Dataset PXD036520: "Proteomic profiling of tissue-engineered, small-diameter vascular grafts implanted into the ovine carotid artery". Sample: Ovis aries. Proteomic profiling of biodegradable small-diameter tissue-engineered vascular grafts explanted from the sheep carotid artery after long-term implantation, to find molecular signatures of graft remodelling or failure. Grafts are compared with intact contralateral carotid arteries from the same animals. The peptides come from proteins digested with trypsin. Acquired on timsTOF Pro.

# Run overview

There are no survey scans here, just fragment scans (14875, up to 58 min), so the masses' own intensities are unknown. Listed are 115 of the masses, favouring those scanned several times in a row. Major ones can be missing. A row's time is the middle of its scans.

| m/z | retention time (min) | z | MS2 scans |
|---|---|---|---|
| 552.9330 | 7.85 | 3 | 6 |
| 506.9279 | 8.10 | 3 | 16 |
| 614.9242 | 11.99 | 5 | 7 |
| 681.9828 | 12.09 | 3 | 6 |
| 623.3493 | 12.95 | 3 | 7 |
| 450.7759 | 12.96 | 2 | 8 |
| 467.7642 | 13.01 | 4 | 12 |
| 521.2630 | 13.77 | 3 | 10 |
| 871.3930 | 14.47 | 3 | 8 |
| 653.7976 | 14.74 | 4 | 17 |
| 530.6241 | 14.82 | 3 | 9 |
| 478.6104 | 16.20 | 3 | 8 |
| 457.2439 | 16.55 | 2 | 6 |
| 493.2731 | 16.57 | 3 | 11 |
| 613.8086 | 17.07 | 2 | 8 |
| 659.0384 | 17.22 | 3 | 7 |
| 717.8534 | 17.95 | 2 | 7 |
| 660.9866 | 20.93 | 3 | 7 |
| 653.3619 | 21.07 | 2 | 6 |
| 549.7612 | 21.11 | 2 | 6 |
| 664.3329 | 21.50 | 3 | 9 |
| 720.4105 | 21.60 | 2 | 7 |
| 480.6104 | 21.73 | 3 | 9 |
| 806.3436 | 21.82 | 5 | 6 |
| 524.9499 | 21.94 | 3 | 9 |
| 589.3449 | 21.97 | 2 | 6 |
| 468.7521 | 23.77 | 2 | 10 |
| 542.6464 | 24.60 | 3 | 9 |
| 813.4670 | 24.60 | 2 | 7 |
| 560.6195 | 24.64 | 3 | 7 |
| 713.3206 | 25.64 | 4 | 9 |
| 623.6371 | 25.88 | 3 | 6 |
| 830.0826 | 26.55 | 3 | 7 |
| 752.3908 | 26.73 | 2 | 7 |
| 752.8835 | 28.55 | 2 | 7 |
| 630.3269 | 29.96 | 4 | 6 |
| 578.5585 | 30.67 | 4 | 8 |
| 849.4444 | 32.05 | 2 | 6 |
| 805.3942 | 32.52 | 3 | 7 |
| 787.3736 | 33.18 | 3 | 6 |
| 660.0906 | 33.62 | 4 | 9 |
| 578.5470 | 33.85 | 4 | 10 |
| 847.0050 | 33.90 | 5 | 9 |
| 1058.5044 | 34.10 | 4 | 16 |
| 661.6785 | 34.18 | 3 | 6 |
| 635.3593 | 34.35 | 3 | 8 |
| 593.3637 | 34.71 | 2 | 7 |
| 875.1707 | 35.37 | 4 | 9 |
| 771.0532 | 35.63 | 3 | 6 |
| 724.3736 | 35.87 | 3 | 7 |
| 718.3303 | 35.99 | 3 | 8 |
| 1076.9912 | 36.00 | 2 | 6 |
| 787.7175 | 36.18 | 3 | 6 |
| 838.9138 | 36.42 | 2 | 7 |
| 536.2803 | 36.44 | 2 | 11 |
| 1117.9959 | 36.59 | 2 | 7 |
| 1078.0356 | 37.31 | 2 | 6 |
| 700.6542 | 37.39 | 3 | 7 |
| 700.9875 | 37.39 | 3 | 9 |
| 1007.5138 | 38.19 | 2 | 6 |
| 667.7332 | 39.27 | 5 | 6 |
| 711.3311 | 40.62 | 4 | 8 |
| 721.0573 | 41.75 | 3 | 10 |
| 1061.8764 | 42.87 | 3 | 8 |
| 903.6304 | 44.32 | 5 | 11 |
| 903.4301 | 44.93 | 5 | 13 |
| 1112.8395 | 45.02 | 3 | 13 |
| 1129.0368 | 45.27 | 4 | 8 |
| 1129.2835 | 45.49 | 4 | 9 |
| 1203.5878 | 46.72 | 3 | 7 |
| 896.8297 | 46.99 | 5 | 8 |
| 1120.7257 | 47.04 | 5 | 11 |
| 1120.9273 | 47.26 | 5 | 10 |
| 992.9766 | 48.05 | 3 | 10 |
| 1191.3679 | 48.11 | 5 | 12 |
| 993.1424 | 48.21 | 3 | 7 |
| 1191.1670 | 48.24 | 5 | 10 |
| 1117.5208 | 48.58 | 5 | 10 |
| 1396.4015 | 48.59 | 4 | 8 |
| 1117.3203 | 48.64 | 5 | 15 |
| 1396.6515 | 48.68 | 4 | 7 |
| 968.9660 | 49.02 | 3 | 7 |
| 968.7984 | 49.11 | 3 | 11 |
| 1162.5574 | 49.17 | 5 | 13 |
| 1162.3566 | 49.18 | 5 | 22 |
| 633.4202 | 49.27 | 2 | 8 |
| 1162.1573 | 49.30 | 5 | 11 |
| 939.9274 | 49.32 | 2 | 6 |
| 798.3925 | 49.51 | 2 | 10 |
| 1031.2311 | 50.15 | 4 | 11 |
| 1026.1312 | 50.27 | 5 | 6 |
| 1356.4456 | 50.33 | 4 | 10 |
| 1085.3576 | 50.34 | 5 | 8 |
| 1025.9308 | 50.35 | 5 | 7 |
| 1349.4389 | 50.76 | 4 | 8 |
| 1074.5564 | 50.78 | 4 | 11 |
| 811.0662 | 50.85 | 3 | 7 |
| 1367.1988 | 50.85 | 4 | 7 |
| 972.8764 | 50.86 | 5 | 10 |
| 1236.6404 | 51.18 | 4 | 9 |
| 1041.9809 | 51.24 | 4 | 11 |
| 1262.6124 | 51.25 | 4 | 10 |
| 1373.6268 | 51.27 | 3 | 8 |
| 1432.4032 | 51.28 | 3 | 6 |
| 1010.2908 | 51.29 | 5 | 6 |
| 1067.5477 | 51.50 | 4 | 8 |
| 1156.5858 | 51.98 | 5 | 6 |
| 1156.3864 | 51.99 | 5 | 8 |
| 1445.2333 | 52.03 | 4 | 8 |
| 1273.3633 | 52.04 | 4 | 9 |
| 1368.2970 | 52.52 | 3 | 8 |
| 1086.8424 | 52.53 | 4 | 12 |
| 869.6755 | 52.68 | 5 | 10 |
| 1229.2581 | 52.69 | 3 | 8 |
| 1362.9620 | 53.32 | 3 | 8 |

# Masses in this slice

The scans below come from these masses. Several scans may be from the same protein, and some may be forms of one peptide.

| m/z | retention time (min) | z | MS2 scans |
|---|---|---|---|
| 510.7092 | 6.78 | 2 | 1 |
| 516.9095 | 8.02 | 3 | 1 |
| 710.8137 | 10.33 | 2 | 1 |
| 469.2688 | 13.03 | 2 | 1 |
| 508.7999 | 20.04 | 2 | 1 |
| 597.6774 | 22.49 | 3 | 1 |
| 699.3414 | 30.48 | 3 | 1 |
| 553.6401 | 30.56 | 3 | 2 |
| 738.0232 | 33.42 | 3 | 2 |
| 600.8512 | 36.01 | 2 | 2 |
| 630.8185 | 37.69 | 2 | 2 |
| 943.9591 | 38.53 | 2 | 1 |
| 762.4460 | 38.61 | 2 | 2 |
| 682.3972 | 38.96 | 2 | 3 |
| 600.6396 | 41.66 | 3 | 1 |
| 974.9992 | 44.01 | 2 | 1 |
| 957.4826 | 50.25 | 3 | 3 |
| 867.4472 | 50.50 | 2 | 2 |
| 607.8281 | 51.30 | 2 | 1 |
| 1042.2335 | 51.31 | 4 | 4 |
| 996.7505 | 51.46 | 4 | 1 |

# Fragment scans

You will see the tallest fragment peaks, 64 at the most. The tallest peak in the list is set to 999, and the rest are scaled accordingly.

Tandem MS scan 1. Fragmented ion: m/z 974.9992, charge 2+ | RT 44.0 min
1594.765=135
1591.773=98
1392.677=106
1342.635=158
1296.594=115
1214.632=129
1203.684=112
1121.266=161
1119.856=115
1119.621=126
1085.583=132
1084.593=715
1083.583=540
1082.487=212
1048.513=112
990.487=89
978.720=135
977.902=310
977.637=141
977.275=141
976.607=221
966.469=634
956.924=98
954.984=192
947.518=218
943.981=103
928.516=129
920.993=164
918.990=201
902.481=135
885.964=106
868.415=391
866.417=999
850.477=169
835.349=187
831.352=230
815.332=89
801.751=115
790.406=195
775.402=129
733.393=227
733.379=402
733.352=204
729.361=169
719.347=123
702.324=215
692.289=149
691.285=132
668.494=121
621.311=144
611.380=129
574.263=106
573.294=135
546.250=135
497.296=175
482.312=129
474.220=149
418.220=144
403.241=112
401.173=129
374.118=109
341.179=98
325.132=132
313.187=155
First choice: [Acetyl]-AQVLRGTVTDFPGFNER (0.90)
Source protein: Annexin (JEQ12_017167, A0A6P3TEE5)
Fragment annotation: a3 at 313.187; b3 at 341.179; y3-NH3 at 401.173; y6-NH3 at 702.324; y6 at 719.347; b8-NH3 at 850.477; y7 at 866.417; prec-NH3^2+ at 966.469; y9 at 1082.487; b10 at 1083.583; b10 isotope at 1084.593; y14-NH3 at 1591.773

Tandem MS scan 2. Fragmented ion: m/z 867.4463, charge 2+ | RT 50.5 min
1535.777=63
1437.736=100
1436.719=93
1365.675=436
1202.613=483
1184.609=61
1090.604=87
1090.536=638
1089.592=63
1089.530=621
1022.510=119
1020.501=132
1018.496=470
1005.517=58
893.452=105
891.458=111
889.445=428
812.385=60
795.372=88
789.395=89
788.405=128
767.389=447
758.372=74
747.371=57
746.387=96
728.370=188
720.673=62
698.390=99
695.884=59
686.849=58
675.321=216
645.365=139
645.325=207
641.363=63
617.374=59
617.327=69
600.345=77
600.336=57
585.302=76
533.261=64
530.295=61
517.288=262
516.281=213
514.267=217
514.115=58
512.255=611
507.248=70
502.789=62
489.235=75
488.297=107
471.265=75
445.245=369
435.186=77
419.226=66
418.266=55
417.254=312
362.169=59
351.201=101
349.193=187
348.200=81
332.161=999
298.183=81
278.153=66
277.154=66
First choice: SIPAYLAETLYYAMK (0.99)
Source protein: Annexin (JEQ12_017167, A0A6P3TEE5)
Fragment annotation: internal-YL at 277.154; y2 at 278.153; y3-NH3 at 332.161; y3 at 349.193; b4-H2O at 351.201; internal-IPAY at 445.245; internal-ETLY at 507.248; y4 at 512.255; b5-H2O at 514.267; internal-PAYLA at 516.281; internal-PAYLAE at 645.325; b6 at 645.365; y5 at 675.321; b7-H2O at 698.390; y13-H2O^2+ at 758.372; y13^2+ at 767.389; y6 at 788.405; y7 at 889.445; y8 at 1018.496; y9 at 1089.530; y9 isotope at 1090.536; y10-H2O at 1184.609; y10 at 1202.613; y11 at 1365.675; y12 at 1436.719

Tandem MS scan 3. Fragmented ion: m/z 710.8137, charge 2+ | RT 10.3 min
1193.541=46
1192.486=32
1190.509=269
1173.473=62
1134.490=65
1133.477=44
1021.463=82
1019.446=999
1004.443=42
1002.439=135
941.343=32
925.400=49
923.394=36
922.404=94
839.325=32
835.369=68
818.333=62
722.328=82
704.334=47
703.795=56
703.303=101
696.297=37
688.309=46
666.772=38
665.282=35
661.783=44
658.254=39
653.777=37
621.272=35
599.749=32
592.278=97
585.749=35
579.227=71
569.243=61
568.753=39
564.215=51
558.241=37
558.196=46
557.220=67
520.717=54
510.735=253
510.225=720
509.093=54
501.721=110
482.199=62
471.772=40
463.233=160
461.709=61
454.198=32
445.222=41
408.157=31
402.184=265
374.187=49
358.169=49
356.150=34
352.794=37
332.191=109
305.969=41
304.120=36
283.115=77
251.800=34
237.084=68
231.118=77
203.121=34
First choice: VMGNPSNEEMNAK (0.99)
Source protein: Myosin light chain 1/3, skeletal muscle isoform (JEQ12_009806, A0A6P3EA17)
Fragment annotation: a2 at 203.121; b2 at 231.118; y3 at 332.191; a4 at 374.187; b4 at 402.184; y4-H2O at 445.222; y8^2+ at 461.709; y4 at 463.233; b5-NH3 at 482.199; y9-NH3^2+ at 501.721; y9^2+ at 510.225; internal-PSNEE at 557.220; y10-H2O^2+ at 558.241; b6-NH3 at 569.243; y5 at 592.278; y6-H2O at 703.303; y7-NH3 at 818.333; y7 at 835.369; y8 at 922.404; y9-NH3 at 1002.439; y9 at 1019.446; y10 at 1133.477; y11-NH3 at 1173.473; y11 at 1190.509

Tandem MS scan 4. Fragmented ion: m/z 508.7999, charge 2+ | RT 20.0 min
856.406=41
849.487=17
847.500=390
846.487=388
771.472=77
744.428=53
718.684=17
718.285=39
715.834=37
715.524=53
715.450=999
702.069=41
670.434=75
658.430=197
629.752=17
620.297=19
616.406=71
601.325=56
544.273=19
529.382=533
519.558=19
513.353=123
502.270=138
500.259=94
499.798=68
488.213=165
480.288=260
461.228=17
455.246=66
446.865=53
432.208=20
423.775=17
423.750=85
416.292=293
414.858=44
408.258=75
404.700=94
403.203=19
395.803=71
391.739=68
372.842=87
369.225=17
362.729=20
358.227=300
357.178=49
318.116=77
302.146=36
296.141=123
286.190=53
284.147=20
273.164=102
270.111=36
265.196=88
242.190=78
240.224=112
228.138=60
First choice: GLMGEIIKR (0.99)
Source protein: a variant or close relative of Nucleoside diphosphate kinase (JEQ12_002946, A0A835ZYB4)
Fragment annotation: y4^2+ at 265.196; b3-H2O at 284.147; y2-NH3 at 286.190; y6^2+ at 358.227; y3 at 416.292; y7^2+ at 423.750; y8^2+ at 480.288; b5 at 488.213; prec-H2O^2+ at 499.798; y4 at 529.382; y5 at 658.430; y6 at 715.450; y7 at 846.487

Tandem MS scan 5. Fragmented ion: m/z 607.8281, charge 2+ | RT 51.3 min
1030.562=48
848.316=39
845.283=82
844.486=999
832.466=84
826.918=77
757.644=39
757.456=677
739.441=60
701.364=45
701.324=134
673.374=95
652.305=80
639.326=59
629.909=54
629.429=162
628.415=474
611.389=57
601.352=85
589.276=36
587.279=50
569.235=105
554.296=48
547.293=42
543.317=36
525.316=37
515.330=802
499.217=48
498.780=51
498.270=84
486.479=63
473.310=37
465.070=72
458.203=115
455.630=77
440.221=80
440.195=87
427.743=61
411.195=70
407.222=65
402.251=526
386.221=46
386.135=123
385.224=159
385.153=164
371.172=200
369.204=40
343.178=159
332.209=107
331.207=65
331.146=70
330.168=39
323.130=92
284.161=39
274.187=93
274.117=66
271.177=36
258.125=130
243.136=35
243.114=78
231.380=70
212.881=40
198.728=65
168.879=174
First choice: [Acetyl]-AAWSELLAGVR (0.99)
Source protein: Phospholysine phosphohistidine inorganic pyrophosphate phosphatase (LHPP, A0AC11EA58)
Fragment annotation: internal-EL at 243.136; internal-AW at 258.125; internal-WS at 274.117; y2 at 274.187; internal-SEL at 330.168; y3 at 331.207; a3 at 343.178; b3 at 371.172; y4-NH3 at 385.224; y4 at 402.251; b4-H2O at 440.195; b4 at 458.203; y5 at 515.330; b5-H2O at 569.235; y6-NH3 at 611.389; y6 at 628.415; y7-H2O at 739.441; y7 at 757.456; y8 at 844.486; y9 at 1030.562

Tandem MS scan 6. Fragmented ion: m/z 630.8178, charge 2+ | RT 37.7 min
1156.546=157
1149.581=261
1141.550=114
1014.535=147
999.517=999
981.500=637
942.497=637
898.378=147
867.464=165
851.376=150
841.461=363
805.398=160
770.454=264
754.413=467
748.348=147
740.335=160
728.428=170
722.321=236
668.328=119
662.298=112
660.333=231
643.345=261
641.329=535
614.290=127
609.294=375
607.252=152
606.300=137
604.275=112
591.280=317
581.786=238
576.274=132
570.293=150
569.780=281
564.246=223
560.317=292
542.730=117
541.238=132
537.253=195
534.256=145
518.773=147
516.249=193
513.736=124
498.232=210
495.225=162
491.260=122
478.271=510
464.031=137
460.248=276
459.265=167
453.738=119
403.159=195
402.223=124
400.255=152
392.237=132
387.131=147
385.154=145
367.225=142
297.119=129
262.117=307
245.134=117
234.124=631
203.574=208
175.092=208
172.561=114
First choice: NFGTSLYSMIK (0.99)
Source protein: Annexin (JEQ12_017167, A0A6P3TEE5)
Fragment annotation: a2 at 234.124; b2 at 262.117; b4-NH3 at 403.159; y4 at 478.271; y9-H2O^2+ at 491.260; internal-LYSM at 495.225; y5 at 641.329; y6 at 754.413; y7 at 841.461; y8 at 942.497; y9-H2O at 981.500; y9 at 999.517

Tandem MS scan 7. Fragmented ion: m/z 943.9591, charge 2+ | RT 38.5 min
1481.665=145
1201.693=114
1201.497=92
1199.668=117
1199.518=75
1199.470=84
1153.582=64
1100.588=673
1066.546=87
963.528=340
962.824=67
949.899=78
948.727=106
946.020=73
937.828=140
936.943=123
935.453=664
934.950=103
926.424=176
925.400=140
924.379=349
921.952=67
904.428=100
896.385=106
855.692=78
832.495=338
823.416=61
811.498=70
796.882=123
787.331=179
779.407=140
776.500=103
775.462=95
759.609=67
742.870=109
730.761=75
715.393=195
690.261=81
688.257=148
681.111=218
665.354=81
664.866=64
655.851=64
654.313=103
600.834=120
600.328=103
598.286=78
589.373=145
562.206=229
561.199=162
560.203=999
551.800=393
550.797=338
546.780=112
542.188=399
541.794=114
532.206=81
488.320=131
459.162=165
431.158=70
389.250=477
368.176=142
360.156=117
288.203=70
First choice: C[Pyro-carbamidomethyl]VSETQVHMGSVTVTLR (0.70) / another sequence or form (0.30)
Source protein: Lysosomal associated membrane protein 1 (LAMP1, A0AC11DAH8), if the peptide is right
Fragment annotation: y2 at 288.203; internal-VHM at 368.176; y3 at 389.250; a4 at 431.158; b4 at 459.162; y4 at 488.320; a5 at 532.206; y10-H2O^2+ at 541.794; b5-H2O at 542.188; y10^2+ at 550.797; b5 at 560.203; y5 at 589.373; y11^2+ at 600.328; y11^2+ isotope at 600.834; y12-NH3^2+ at 655.851; b6 at 688.257; y7 at 775.462; y14^2+ at 779.407; b7 at 787.331; y8 at 832.495; b8 at 924.379; prec-H2O^2+ at 934.950; prec-NH3^2+ at 935.453; y9 at 963.528; y10 at 1100.588; b11 at 1199.470; y11 at 1199.668; b14-NH3 at 1481.665

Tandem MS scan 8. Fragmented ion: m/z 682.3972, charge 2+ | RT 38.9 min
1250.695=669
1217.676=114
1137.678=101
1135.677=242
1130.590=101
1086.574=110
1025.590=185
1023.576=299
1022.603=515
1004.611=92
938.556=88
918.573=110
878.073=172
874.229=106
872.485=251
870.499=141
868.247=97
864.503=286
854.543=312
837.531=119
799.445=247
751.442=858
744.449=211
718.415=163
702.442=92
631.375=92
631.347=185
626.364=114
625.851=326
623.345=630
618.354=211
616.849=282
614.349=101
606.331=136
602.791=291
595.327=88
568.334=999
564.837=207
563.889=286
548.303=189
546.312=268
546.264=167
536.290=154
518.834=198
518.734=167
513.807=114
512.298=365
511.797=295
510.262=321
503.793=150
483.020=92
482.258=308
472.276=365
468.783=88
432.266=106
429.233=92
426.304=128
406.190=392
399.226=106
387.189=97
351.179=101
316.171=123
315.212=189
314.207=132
First choice: IDLSAIKIEFSK (0.99)
Source protein: Myosin light chain 1/3, skeletal muscle isoform (JEQ12_009806, A0A6P3EA17)
Fragment annotation: a3 at 314.207; internal-DLSA at 387.189; internal-AIKI at 426.304; b4 at 429.233; b5-H2O at 482.258; y4 at 510.262; y9^2+ at 511.797; y9^2+ isotope at 512.298; y10^2+ at 568.334; y11-H2O^2+ at 616.849; y5 at 623.345; y11^2+ at 625.851; y6 at 751.442; b8 at 854.543; y7 at 864.503; y9 at 1022.603; y10 at 1135.677; b11 at 1217.676; y11 at 1250.695

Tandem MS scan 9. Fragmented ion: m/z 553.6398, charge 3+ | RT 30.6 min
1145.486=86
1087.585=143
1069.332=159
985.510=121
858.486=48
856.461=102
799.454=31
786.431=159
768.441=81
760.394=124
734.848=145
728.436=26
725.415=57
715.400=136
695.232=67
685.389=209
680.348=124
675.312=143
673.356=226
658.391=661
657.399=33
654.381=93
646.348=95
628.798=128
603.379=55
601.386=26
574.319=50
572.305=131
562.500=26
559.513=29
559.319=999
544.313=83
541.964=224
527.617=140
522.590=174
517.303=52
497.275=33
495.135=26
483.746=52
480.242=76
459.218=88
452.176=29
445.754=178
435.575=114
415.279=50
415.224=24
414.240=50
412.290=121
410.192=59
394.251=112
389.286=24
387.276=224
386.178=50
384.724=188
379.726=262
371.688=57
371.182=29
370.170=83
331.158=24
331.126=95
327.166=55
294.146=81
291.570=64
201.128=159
First choice: TGDGKITLSQVGDVLR (0.99)
Source protein: Myosin light chain 1/3, skeletal muscle isoform (JEQ12_009806, A0A6P3EA17)
Fragment annotation: b4 at 331.126; y7-H2O^2+ at 384.724; y3 at 387.276; b5 at 459.218; y10^2+ at 544.313; y5 at 559.319; b6 at 572.305; y6 at 658.391; b7 at 673.356; y7-H2O at 768.441; b8 at 786.431; y8-NH3 at 856.461

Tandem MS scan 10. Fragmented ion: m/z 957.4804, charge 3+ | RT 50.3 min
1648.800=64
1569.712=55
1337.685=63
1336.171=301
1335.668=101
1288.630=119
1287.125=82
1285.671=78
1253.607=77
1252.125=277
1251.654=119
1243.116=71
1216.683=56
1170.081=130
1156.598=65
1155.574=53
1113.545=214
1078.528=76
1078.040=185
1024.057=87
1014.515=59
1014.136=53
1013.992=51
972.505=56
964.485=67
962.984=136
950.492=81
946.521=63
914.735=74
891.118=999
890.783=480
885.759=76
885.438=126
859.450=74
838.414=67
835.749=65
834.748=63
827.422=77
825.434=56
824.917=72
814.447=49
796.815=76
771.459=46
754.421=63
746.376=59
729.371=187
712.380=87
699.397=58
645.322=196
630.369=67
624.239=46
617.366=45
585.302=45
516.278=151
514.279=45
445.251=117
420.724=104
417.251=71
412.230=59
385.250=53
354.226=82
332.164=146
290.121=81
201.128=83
First choice: SIPAYLAETLYYAMKGAGTDDHTLIR (0.90)
Source protein: Annexin (JEQ12_017167, A0A6P3TEE5)
Fragment annotation: y6 at 754.421; y15^2+ at 824.917; b8-H2O at 827.422; y24^3+ at 890.783; y24^3+ isotope at 891.118; y17^2+ at 962.984; y19^2+ at 1078.040; y20^2+ at 1113.545; y11 at 1155.574; y21^2+ at 1170.081; y22-NH3^2+ at 1243.116; y23^2+ at 1287.125; y24^2+ at 1335.668; y24^2+ isotope at 1336.171; y15 at 1648.800

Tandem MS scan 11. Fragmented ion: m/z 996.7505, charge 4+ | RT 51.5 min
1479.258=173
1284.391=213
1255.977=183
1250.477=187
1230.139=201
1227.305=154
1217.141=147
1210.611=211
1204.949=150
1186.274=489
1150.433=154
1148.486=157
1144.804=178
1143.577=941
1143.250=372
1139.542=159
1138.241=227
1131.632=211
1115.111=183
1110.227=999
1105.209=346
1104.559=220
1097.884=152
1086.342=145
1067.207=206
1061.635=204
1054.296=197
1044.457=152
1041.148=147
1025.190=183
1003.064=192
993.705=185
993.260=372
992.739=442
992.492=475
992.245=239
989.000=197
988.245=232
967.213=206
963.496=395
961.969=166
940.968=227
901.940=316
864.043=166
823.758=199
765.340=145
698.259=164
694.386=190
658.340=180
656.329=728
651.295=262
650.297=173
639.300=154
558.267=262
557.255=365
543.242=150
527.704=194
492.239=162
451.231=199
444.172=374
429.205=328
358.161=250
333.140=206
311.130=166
First choice: IDEAQVEQDAQALFQAGELKWGTDEEKFITIFGTR (0.60) / another sequence or form (0.40)
Source protein: Annexin (JEQ12_017167, A0A6P3TEE5), if the peptide is right
Fragment annotation: b3 at 358.161; b4 at 429.205; internal-DEAQ at 444.172; b5 at 557.255; b6-NH3 at 639.300; b6 at 656.329; y6 at 694.386; prec-H2O^4+ at 992.245; prec-NH3^4+ at 992.492; prec-NH3^4+ isotope at 992.739; y28^3+ at 1067.207; y29^3+ at 1110.227; y30^3+ at 1143.250; y30^3+ isotope at 1143.577

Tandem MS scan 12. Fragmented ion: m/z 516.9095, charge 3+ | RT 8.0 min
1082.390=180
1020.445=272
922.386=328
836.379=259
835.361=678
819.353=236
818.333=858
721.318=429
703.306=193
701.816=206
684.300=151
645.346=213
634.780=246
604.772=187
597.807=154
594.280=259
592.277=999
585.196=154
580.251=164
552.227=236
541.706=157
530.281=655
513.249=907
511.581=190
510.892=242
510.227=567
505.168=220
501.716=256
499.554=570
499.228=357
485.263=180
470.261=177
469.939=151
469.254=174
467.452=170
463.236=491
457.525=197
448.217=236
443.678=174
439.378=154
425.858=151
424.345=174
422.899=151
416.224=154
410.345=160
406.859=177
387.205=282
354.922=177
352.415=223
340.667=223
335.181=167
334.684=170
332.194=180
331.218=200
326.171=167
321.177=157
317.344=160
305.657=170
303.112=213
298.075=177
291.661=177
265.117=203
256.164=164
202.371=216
Compared with scan 3, the neutral mass is about 128.09 Da heavier. The peaks in common include that scan's y3, y4, y5, y7, y8 and y9^2+. Shifted by that mass: scan 3's b4 to 530.281 (b5 here).
First choice: KVMGNPSNEEMNAK (0.99)
Source protein: Myosin light chain 1/3, skeletal muscle isoform (JEQ12_009806, A0A6P3EA17)
Fragment annotation: internal-MGN at 303.112; b6-NH3^2+ at 305.657; a3 at 331.218; y3 at 332.194; y4 at 463.236; y9-NH3^2+ at 501.716; y9^2+ at 510.227; b5-NH3 at 513.249; b5 at 530.281; y5 at 592.277; b13^2+ at 701.816; y6-H2O at 703.306; y6 at 721.318; y7-NH3 at 818.333; y7 at 835.361; y8 at 922.386

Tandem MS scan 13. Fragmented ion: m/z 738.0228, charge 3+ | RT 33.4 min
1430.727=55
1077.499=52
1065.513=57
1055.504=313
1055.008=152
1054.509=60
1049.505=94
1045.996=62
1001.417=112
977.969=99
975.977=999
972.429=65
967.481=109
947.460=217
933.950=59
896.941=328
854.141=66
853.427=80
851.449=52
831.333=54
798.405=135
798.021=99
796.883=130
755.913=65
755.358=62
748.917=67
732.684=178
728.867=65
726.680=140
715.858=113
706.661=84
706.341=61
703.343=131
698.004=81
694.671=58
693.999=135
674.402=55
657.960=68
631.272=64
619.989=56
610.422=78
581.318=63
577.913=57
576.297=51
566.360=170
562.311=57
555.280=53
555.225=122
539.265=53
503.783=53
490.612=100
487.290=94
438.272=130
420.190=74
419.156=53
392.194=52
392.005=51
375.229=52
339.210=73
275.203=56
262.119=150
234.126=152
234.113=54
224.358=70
First choice: NFGTSLYSMIKGDTSGDYKK (0.90)
Source protein: Annexin (JEQ12_017167, A0A6P3TEE5)
Fragment annotation: a2 at 234.126; b2 at 262.119; y2 at 275.203; a4 at 392.194; b4 at 420.190; y3 at 438.272; y13-H2O^2+ at 706.341; y14^2+ at 796.883; y7 at 798.405; y15^2+ at 853.427; y16^2+ at 896.941; y17^2+ at 947.460; y18-NH3^2+ at 967.481; y18^2+ at 975.977; y19^2+ at 1049.505

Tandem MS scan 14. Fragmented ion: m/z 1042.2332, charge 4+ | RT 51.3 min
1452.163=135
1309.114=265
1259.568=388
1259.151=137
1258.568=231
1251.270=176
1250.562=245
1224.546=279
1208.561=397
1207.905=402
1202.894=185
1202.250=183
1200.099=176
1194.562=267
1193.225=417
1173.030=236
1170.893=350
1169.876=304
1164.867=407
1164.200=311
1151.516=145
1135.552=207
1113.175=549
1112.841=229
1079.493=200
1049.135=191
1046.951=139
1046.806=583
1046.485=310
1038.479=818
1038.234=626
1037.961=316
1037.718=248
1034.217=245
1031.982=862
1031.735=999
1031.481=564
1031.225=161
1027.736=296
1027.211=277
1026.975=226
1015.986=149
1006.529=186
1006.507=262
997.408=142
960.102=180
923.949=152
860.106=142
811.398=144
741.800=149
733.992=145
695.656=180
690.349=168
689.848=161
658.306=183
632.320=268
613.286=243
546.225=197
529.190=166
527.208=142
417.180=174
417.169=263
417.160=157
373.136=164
First choice: none found

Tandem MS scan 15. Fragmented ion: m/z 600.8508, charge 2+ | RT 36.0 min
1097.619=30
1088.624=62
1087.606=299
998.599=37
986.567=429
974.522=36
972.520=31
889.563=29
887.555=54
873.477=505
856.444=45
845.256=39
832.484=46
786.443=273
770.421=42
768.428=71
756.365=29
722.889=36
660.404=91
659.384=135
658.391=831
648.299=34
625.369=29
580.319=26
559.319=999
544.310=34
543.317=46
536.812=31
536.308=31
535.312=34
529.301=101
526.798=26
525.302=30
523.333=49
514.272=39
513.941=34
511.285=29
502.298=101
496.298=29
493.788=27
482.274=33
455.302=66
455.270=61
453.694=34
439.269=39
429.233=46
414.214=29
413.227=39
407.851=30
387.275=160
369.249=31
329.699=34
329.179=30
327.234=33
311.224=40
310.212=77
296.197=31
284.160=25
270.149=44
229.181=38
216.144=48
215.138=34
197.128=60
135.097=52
Against scan 9, the neutral mass is about 458.21 Da lighter. Shared peaks include scan 9's y3, y5, y6 and y10^2+. Moved by the same mass: scan 9's b7 to 215.138 (b2 here).
First choice: ITLSQVGDVLR (0.99)
Source protein: Myosin light chain 1/3, skeletal muscle isoform (JEQ12_009806, A0A6P3EA17)
Fragment annotation: b2-H2O at 197.128; b2 at 215.138; b3-H2O at 310.212; y6^2+ at 329.699; y3 at 387.275; y9^2+ at 493.788; y4 at 502.298; b5-H2O at 525.302; y10-H2O^2+ at 535.312; b5 at 543.317; y10^2+ at 544.310; y5 at 559.319; y6 at 658.391; y7-H2O at 768.428; y7 at 786.443; y8-NH3 at 856.444; y8 at 873.477; y9 at 986.567; y10 at 1087.606

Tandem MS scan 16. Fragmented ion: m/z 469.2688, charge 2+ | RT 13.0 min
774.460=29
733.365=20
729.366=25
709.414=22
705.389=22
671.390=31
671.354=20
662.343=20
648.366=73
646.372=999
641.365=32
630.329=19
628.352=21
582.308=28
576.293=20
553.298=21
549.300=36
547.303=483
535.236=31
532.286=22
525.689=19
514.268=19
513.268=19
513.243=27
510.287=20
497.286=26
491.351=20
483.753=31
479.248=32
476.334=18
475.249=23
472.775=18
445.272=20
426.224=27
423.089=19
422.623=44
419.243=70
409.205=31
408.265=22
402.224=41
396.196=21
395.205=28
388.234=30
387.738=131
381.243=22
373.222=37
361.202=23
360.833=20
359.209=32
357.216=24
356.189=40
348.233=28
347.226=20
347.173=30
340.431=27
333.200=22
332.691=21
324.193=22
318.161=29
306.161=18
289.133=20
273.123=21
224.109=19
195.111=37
First choice: YKVQLMR (0.99)
Source protein: Lysosomal associated membrane protein 1 (LAMP1, A0AC11DAH8)
Fragment annotation: y2-NH3 at 289.133; y2 at 306.161; b3-H2O at 373.222; y6^2+ at 387.738; y3-NH3 at 402.224; y3 at 419.243; y4 at 547.303; y5 at 646.372; y6 at 774.460

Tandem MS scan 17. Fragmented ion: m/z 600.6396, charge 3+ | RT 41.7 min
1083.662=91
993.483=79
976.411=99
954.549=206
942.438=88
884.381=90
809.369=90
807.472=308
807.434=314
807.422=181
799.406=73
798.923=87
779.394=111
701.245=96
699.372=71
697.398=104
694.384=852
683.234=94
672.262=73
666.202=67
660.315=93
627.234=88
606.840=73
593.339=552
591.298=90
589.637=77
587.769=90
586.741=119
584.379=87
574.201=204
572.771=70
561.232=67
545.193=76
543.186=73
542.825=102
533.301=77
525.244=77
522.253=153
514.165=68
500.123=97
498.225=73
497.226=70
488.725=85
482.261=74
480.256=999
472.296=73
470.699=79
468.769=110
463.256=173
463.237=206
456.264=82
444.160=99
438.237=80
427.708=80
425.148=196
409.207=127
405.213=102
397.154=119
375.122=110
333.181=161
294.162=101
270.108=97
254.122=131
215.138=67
First choice: WGTDEEKFITIFGTR (0.90)
Source protein: Annexin (JEQ12_017167, A0A6P3TEE5)
Fragment annotation: internal-IT at 215.138; internal-EKF at 405.213; y4-NH3 at 463.237; y8-H2O^2+ at 468.769; y4 at 480.256; b8^2+ at 497.226; y9-NH3^2+ at 533.301; y5 at 593.339; y6 at 694.384; y14^2+ at 807.422; y7 at 807.472; y8 at 954.549; b8-NH3 at 976.411

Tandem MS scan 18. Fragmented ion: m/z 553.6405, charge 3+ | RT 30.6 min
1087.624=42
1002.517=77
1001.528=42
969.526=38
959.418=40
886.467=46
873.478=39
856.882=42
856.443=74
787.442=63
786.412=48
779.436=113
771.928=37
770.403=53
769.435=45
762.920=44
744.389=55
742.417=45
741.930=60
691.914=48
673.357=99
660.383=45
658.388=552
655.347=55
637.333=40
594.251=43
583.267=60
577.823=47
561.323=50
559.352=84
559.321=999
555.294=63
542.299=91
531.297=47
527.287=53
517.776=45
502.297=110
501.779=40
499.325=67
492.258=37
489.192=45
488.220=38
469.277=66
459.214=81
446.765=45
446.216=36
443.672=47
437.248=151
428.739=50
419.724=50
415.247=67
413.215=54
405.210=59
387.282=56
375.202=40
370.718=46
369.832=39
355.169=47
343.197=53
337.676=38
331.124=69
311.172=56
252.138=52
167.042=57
The same precursor as scan 9 and at about the same time. The peaks in common include scan 9's b4, b5, b7, y5 and y6.
First choice: TGDGKITLSQVGDVLR (0.99)
Source protein: Myosin light chain 1/3, skeletal muscle isoform (JEQ12_009806, A0A6P3EA17)
Fragment annotation: b4 at 331.124; y8^2+ at 437.248; b5 at 459.214; b10-H2O^2+ at 492.258; y4 at 502.297; y5-NH3 at 542.299; y5 at 559.321; b7-H2O at 655.347; y6 at 658.388; b7 at 673.357; y14-H2O^2+ at 741.930; y14-NH3^2+ at 742.417; y7-NH3 at 769.435; y15^2+ at 779.436; b9-NH3 at 856.443; b9 at 873.478; y9-NH3 at 969.526; b10 at 1001.528; y10 at 1087.624

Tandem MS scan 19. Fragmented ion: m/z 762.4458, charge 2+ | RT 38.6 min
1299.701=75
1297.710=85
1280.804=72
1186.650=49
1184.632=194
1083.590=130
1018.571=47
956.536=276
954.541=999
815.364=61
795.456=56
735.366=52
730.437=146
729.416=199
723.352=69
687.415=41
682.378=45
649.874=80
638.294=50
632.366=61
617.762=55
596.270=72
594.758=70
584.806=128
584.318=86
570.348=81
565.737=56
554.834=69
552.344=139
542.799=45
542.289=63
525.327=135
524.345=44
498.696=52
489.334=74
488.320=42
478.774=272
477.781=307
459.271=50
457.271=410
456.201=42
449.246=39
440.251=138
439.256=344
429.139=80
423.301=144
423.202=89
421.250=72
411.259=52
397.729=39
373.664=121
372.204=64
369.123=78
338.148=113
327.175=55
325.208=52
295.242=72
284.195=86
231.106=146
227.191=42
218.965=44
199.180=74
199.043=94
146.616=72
First choice: LLITEPQPGSLLSR (0.99)
Source protein: Fibronectin type III domain containing 1 (FNDC1, A0AC11E9M6)
Fragment annotation: a2 at 199.180; b4-H2O at 423.301; y9^2+ at 477.781; y4 at 488.320; y10^2+ at 542.289; b5-H2O at 552.344; b5 at 570.348; y6 at 632.366; y7 at 729.416; b7 at 795.456; y9 at 954.541; b10-H2O at 1018.571; y10 at 1083.590; y11 at 1184.632; y12 at 1297.710

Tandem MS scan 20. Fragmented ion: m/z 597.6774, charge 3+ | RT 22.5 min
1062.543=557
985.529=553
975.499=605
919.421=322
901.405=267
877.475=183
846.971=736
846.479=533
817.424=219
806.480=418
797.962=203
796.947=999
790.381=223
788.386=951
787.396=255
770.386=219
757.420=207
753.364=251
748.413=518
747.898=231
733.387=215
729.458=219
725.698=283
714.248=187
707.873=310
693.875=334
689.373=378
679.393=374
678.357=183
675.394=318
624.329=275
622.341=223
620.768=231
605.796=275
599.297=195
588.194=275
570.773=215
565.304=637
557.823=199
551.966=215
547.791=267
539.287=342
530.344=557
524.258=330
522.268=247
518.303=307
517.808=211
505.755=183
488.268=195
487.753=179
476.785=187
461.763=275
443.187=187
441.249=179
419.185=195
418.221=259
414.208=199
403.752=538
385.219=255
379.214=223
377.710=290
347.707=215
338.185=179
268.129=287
First choice: VVVSRSEIDLYNIRK (0.90)
Source protein: Annexin (JEQ12_017167, A0A6P3TEE5)
Fragment annotation: b7^2+ at 379.214; y6^2+ at 403.752; y8^2+ at 517.808; y4 at 530.344; b11-H2O^2+ at 622.341; b7 at 757.420; y13^2+ at 796.947; y6 at 806.480; y14^2+ at 846.479; b9 at 985.529

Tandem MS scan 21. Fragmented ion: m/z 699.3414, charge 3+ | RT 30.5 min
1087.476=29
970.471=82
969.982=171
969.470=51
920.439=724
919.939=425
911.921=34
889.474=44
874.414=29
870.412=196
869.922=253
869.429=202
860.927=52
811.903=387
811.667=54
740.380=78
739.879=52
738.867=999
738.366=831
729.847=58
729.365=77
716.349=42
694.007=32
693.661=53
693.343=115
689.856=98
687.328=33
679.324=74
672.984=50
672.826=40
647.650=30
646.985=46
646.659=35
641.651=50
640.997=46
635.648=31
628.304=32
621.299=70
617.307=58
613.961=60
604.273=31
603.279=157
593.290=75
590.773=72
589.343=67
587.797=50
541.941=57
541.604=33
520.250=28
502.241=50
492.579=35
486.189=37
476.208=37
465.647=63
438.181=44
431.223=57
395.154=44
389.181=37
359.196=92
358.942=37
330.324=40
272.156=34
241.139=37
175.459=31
First choice: GTVTDFPGFNERADAETLR (0.90)
Source protein: Annexin (JEQ12_017167, A0A6P3TEE5)
Fragment annotation: b4 at 359.196; y10^2+ at 587.797; b6-H2O at 603.279; b6 at 621.299; y6-NH3 at 687.328; prec-H2O^3+ at 693.343; prec-NH3^3+ at 693.661; y13-H2O^2+ at 729.365; y13-NH3^2+ at 729.847; y13^2+ at 738.366; y13^2+ isotope at 738.867; y14^2+ at 811.903; y15^2+ at 869.429; y15^2+ isotope at 869.922; y16^2+ at 919.939; y16^2+ isotope at 920.439; y17^2+ at 969.470

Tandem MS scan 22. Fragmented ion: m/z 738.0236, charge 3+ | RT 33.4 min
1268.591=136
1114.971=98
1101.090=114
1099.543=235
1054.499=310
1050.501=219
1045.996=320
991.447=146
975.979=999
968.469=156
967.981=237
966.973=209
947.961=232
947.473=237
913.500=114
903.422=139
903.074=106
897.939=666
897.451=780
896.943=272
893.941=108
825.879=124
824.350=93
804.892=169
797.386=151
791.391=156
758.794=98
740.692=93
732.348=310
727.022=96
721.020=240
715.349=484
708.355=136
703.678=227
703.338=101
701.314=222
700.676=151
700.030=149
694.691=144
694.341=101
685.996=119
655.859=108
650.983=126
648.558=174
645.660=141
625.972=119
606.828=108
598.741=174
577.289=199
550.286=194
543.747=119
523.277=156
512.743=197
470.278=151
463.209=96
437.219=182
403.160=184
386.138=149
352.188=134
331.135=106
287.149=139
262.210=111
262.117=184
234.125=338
Same precursor as scan 13 and at about the same time. Recurring here: scan 13's b2, y16^2+, y17^2+ and y18^2+.
First choice: NFGTSLYSMIKGDTSGDYKK (0.60) / another sequence or form (0.40)
Source protein: Annexin (JEQ12_017167, A0A6P3TEE5), if the peptide is right
Fragment annotation: a2 at 234.125; b2 at 262.117; b4-NH3 at 403.160; y18^3+ at 650.983; y13^2+ at 715.349; prec-NH3^3+ at 732.348; y16^2+ at 896.943; y17^2+ at 947.473; y18-H2O^2+ at 966.973; y18^2+ at 975.979

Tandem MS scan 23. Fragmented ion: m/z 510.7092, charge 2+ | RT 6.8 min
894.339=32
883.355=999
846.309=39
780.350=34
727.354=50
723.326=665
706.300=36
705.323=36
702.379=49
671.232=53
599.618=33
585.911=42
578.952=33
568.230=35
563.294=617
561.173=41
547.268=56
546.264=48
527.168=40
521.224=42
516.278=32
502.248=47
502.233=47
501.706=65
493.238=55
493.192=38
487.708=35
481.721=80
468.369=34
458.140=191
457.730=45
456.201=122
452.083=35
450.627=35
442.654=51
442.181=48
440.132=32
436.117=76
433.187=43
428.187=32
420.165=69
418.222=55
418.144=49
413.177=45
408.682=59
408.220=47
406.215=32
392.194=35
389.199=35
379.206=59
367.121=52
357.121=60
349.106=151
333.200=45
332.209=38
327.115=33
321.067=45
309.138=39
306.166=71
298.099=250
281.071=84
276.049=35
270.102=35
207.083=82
First choice: HC[Carbamidomethyl]C[Carbamidomethyl]PSGFR (0.99)
Source protein: Granulin precursor (GRN, A0AC11BFY1)
Fragment annotation: a2 at 270.102; b2 at 298.099; internal-C[Carbamidomethyl]C[Carbamidomethyl] at 321.067; y3 at 379.206; y7^2+ at 442.181; prec-H2O^2+ at 501.706; y5-NH3 at 546.264; y5 at 563.294; y6-NH3 at 706.300; y6 at 723.326; b7 at 846.309; y7 at 883.355

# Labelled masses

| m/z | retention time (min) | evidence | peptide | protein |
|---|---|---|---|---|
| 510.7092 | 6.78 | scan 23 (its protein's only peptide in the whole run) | HC[Carbamidomethyl]C[Carbamidomethyl]PSGFR | GRN (rests on one peptide) |
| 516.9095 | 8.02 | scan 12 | KVMGNPSNEEMNAK | Myosin light chain 1/3, skeletal muscle isoform (A0A6P3EA17) |
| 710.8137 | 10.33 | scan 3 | VMGNPSNEEMNAK | Myosin light chain 1/3, skeletal muscle isoform (A0A6P3EA17) |
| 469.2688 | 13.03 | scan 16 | YKVQLMR | LAMP1 |
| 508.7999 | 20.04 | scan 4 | GLMGEIIKR | a variant or close relative of Nucleoside diphosphate kinase (A0A835ZYB4) |
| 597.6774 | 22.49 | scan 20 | VVVSRSEIDLYNIRK | Annexin (A0A6P3TEE5) |
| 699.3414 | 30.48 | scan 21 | GTVTDFPGFNERADAETLR | Annexin (A0A6P3TEE5) |
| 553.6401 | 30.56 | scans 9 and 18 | TGDGKITLSQVGDVLR | Myosin light chain 1/3, skeletal muscle isoform (A0A6P3EA17) |
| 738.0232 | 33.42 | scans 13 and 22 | NFGTSLYSMIKGDTSGDYKK | Annexin (A0A6P3TEE5) |
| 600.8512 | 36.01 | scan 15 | ITLSQVGDVLR | Myosin light chain 1/3, skeletal muscle isoform (A0A6P3EA17) |
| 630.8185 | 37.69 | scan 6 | NFGTSLYSMIK | Annexin (A0A6P3TEE5) |
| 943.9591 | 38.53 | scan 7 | C[Pyro-carbamidomethyl]VSETQVHMGSVTVTLR (uncertain) | LAMP1, if the peptide is right |
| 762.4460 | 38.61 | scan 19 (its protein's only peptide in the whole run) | LLITEPQPGSLLSR | FNDC1 (rests on one peptide) |
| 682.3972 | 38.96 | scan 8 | IDLSAIKIEFSK | Myosin light chain 1/3, skeletal muscle isoform (A0A6P3EA17) |
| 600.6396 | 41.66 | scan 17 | WGTDEEKFITIFGTR | Annexin (A0A6P3TEE5) |
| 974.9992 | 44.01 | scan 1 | [Acetyl]-AQVLRGTVTDFPGFNER | Annexin (A0A6P3TEE5) |
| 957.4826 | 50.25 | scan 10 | SIPAYLAETLYYAMKGAGTDDHTLIR | Annexin (A0A6P3TEE5) |
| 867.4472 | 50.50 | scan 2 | SIPAYLAETLYYAMK | Annexin (A0A6P3TEE5) |
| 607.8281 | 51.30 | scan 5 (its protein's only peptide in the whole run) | [Acetyl]-AAWSELLAGVR | LHPP (rests on one peptide) |
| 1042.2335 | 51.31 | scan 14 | unassigned | - |
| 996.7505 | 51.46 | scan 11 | IDEAQVEQDAQALFQAGELKWGTDEEKFITIFGTR (uncertain) | Annexin (A0A6P3TEE5), if the peptide is right |

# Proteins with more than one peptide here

- Scans 1, 2, 6, 10, 13, 17, 20 and 21: 8 peptides of Annexin (JEQ12_017167, A0A6P3TEE5). These scans cover residues 2-25, 187-201, 246-286 and 291-310 of its 321 residues. Scans 11 and 22 may belong here too.
- Scans 3, 8, 9, 12, 15 and 18: 5 peptides of Myosin light chain 1/3, skeletal muscle isoform (JEQ12_009806, A0A6P3EA17). These scans cover residues 36-47, 63-78 and 91-104 of its 192 residues.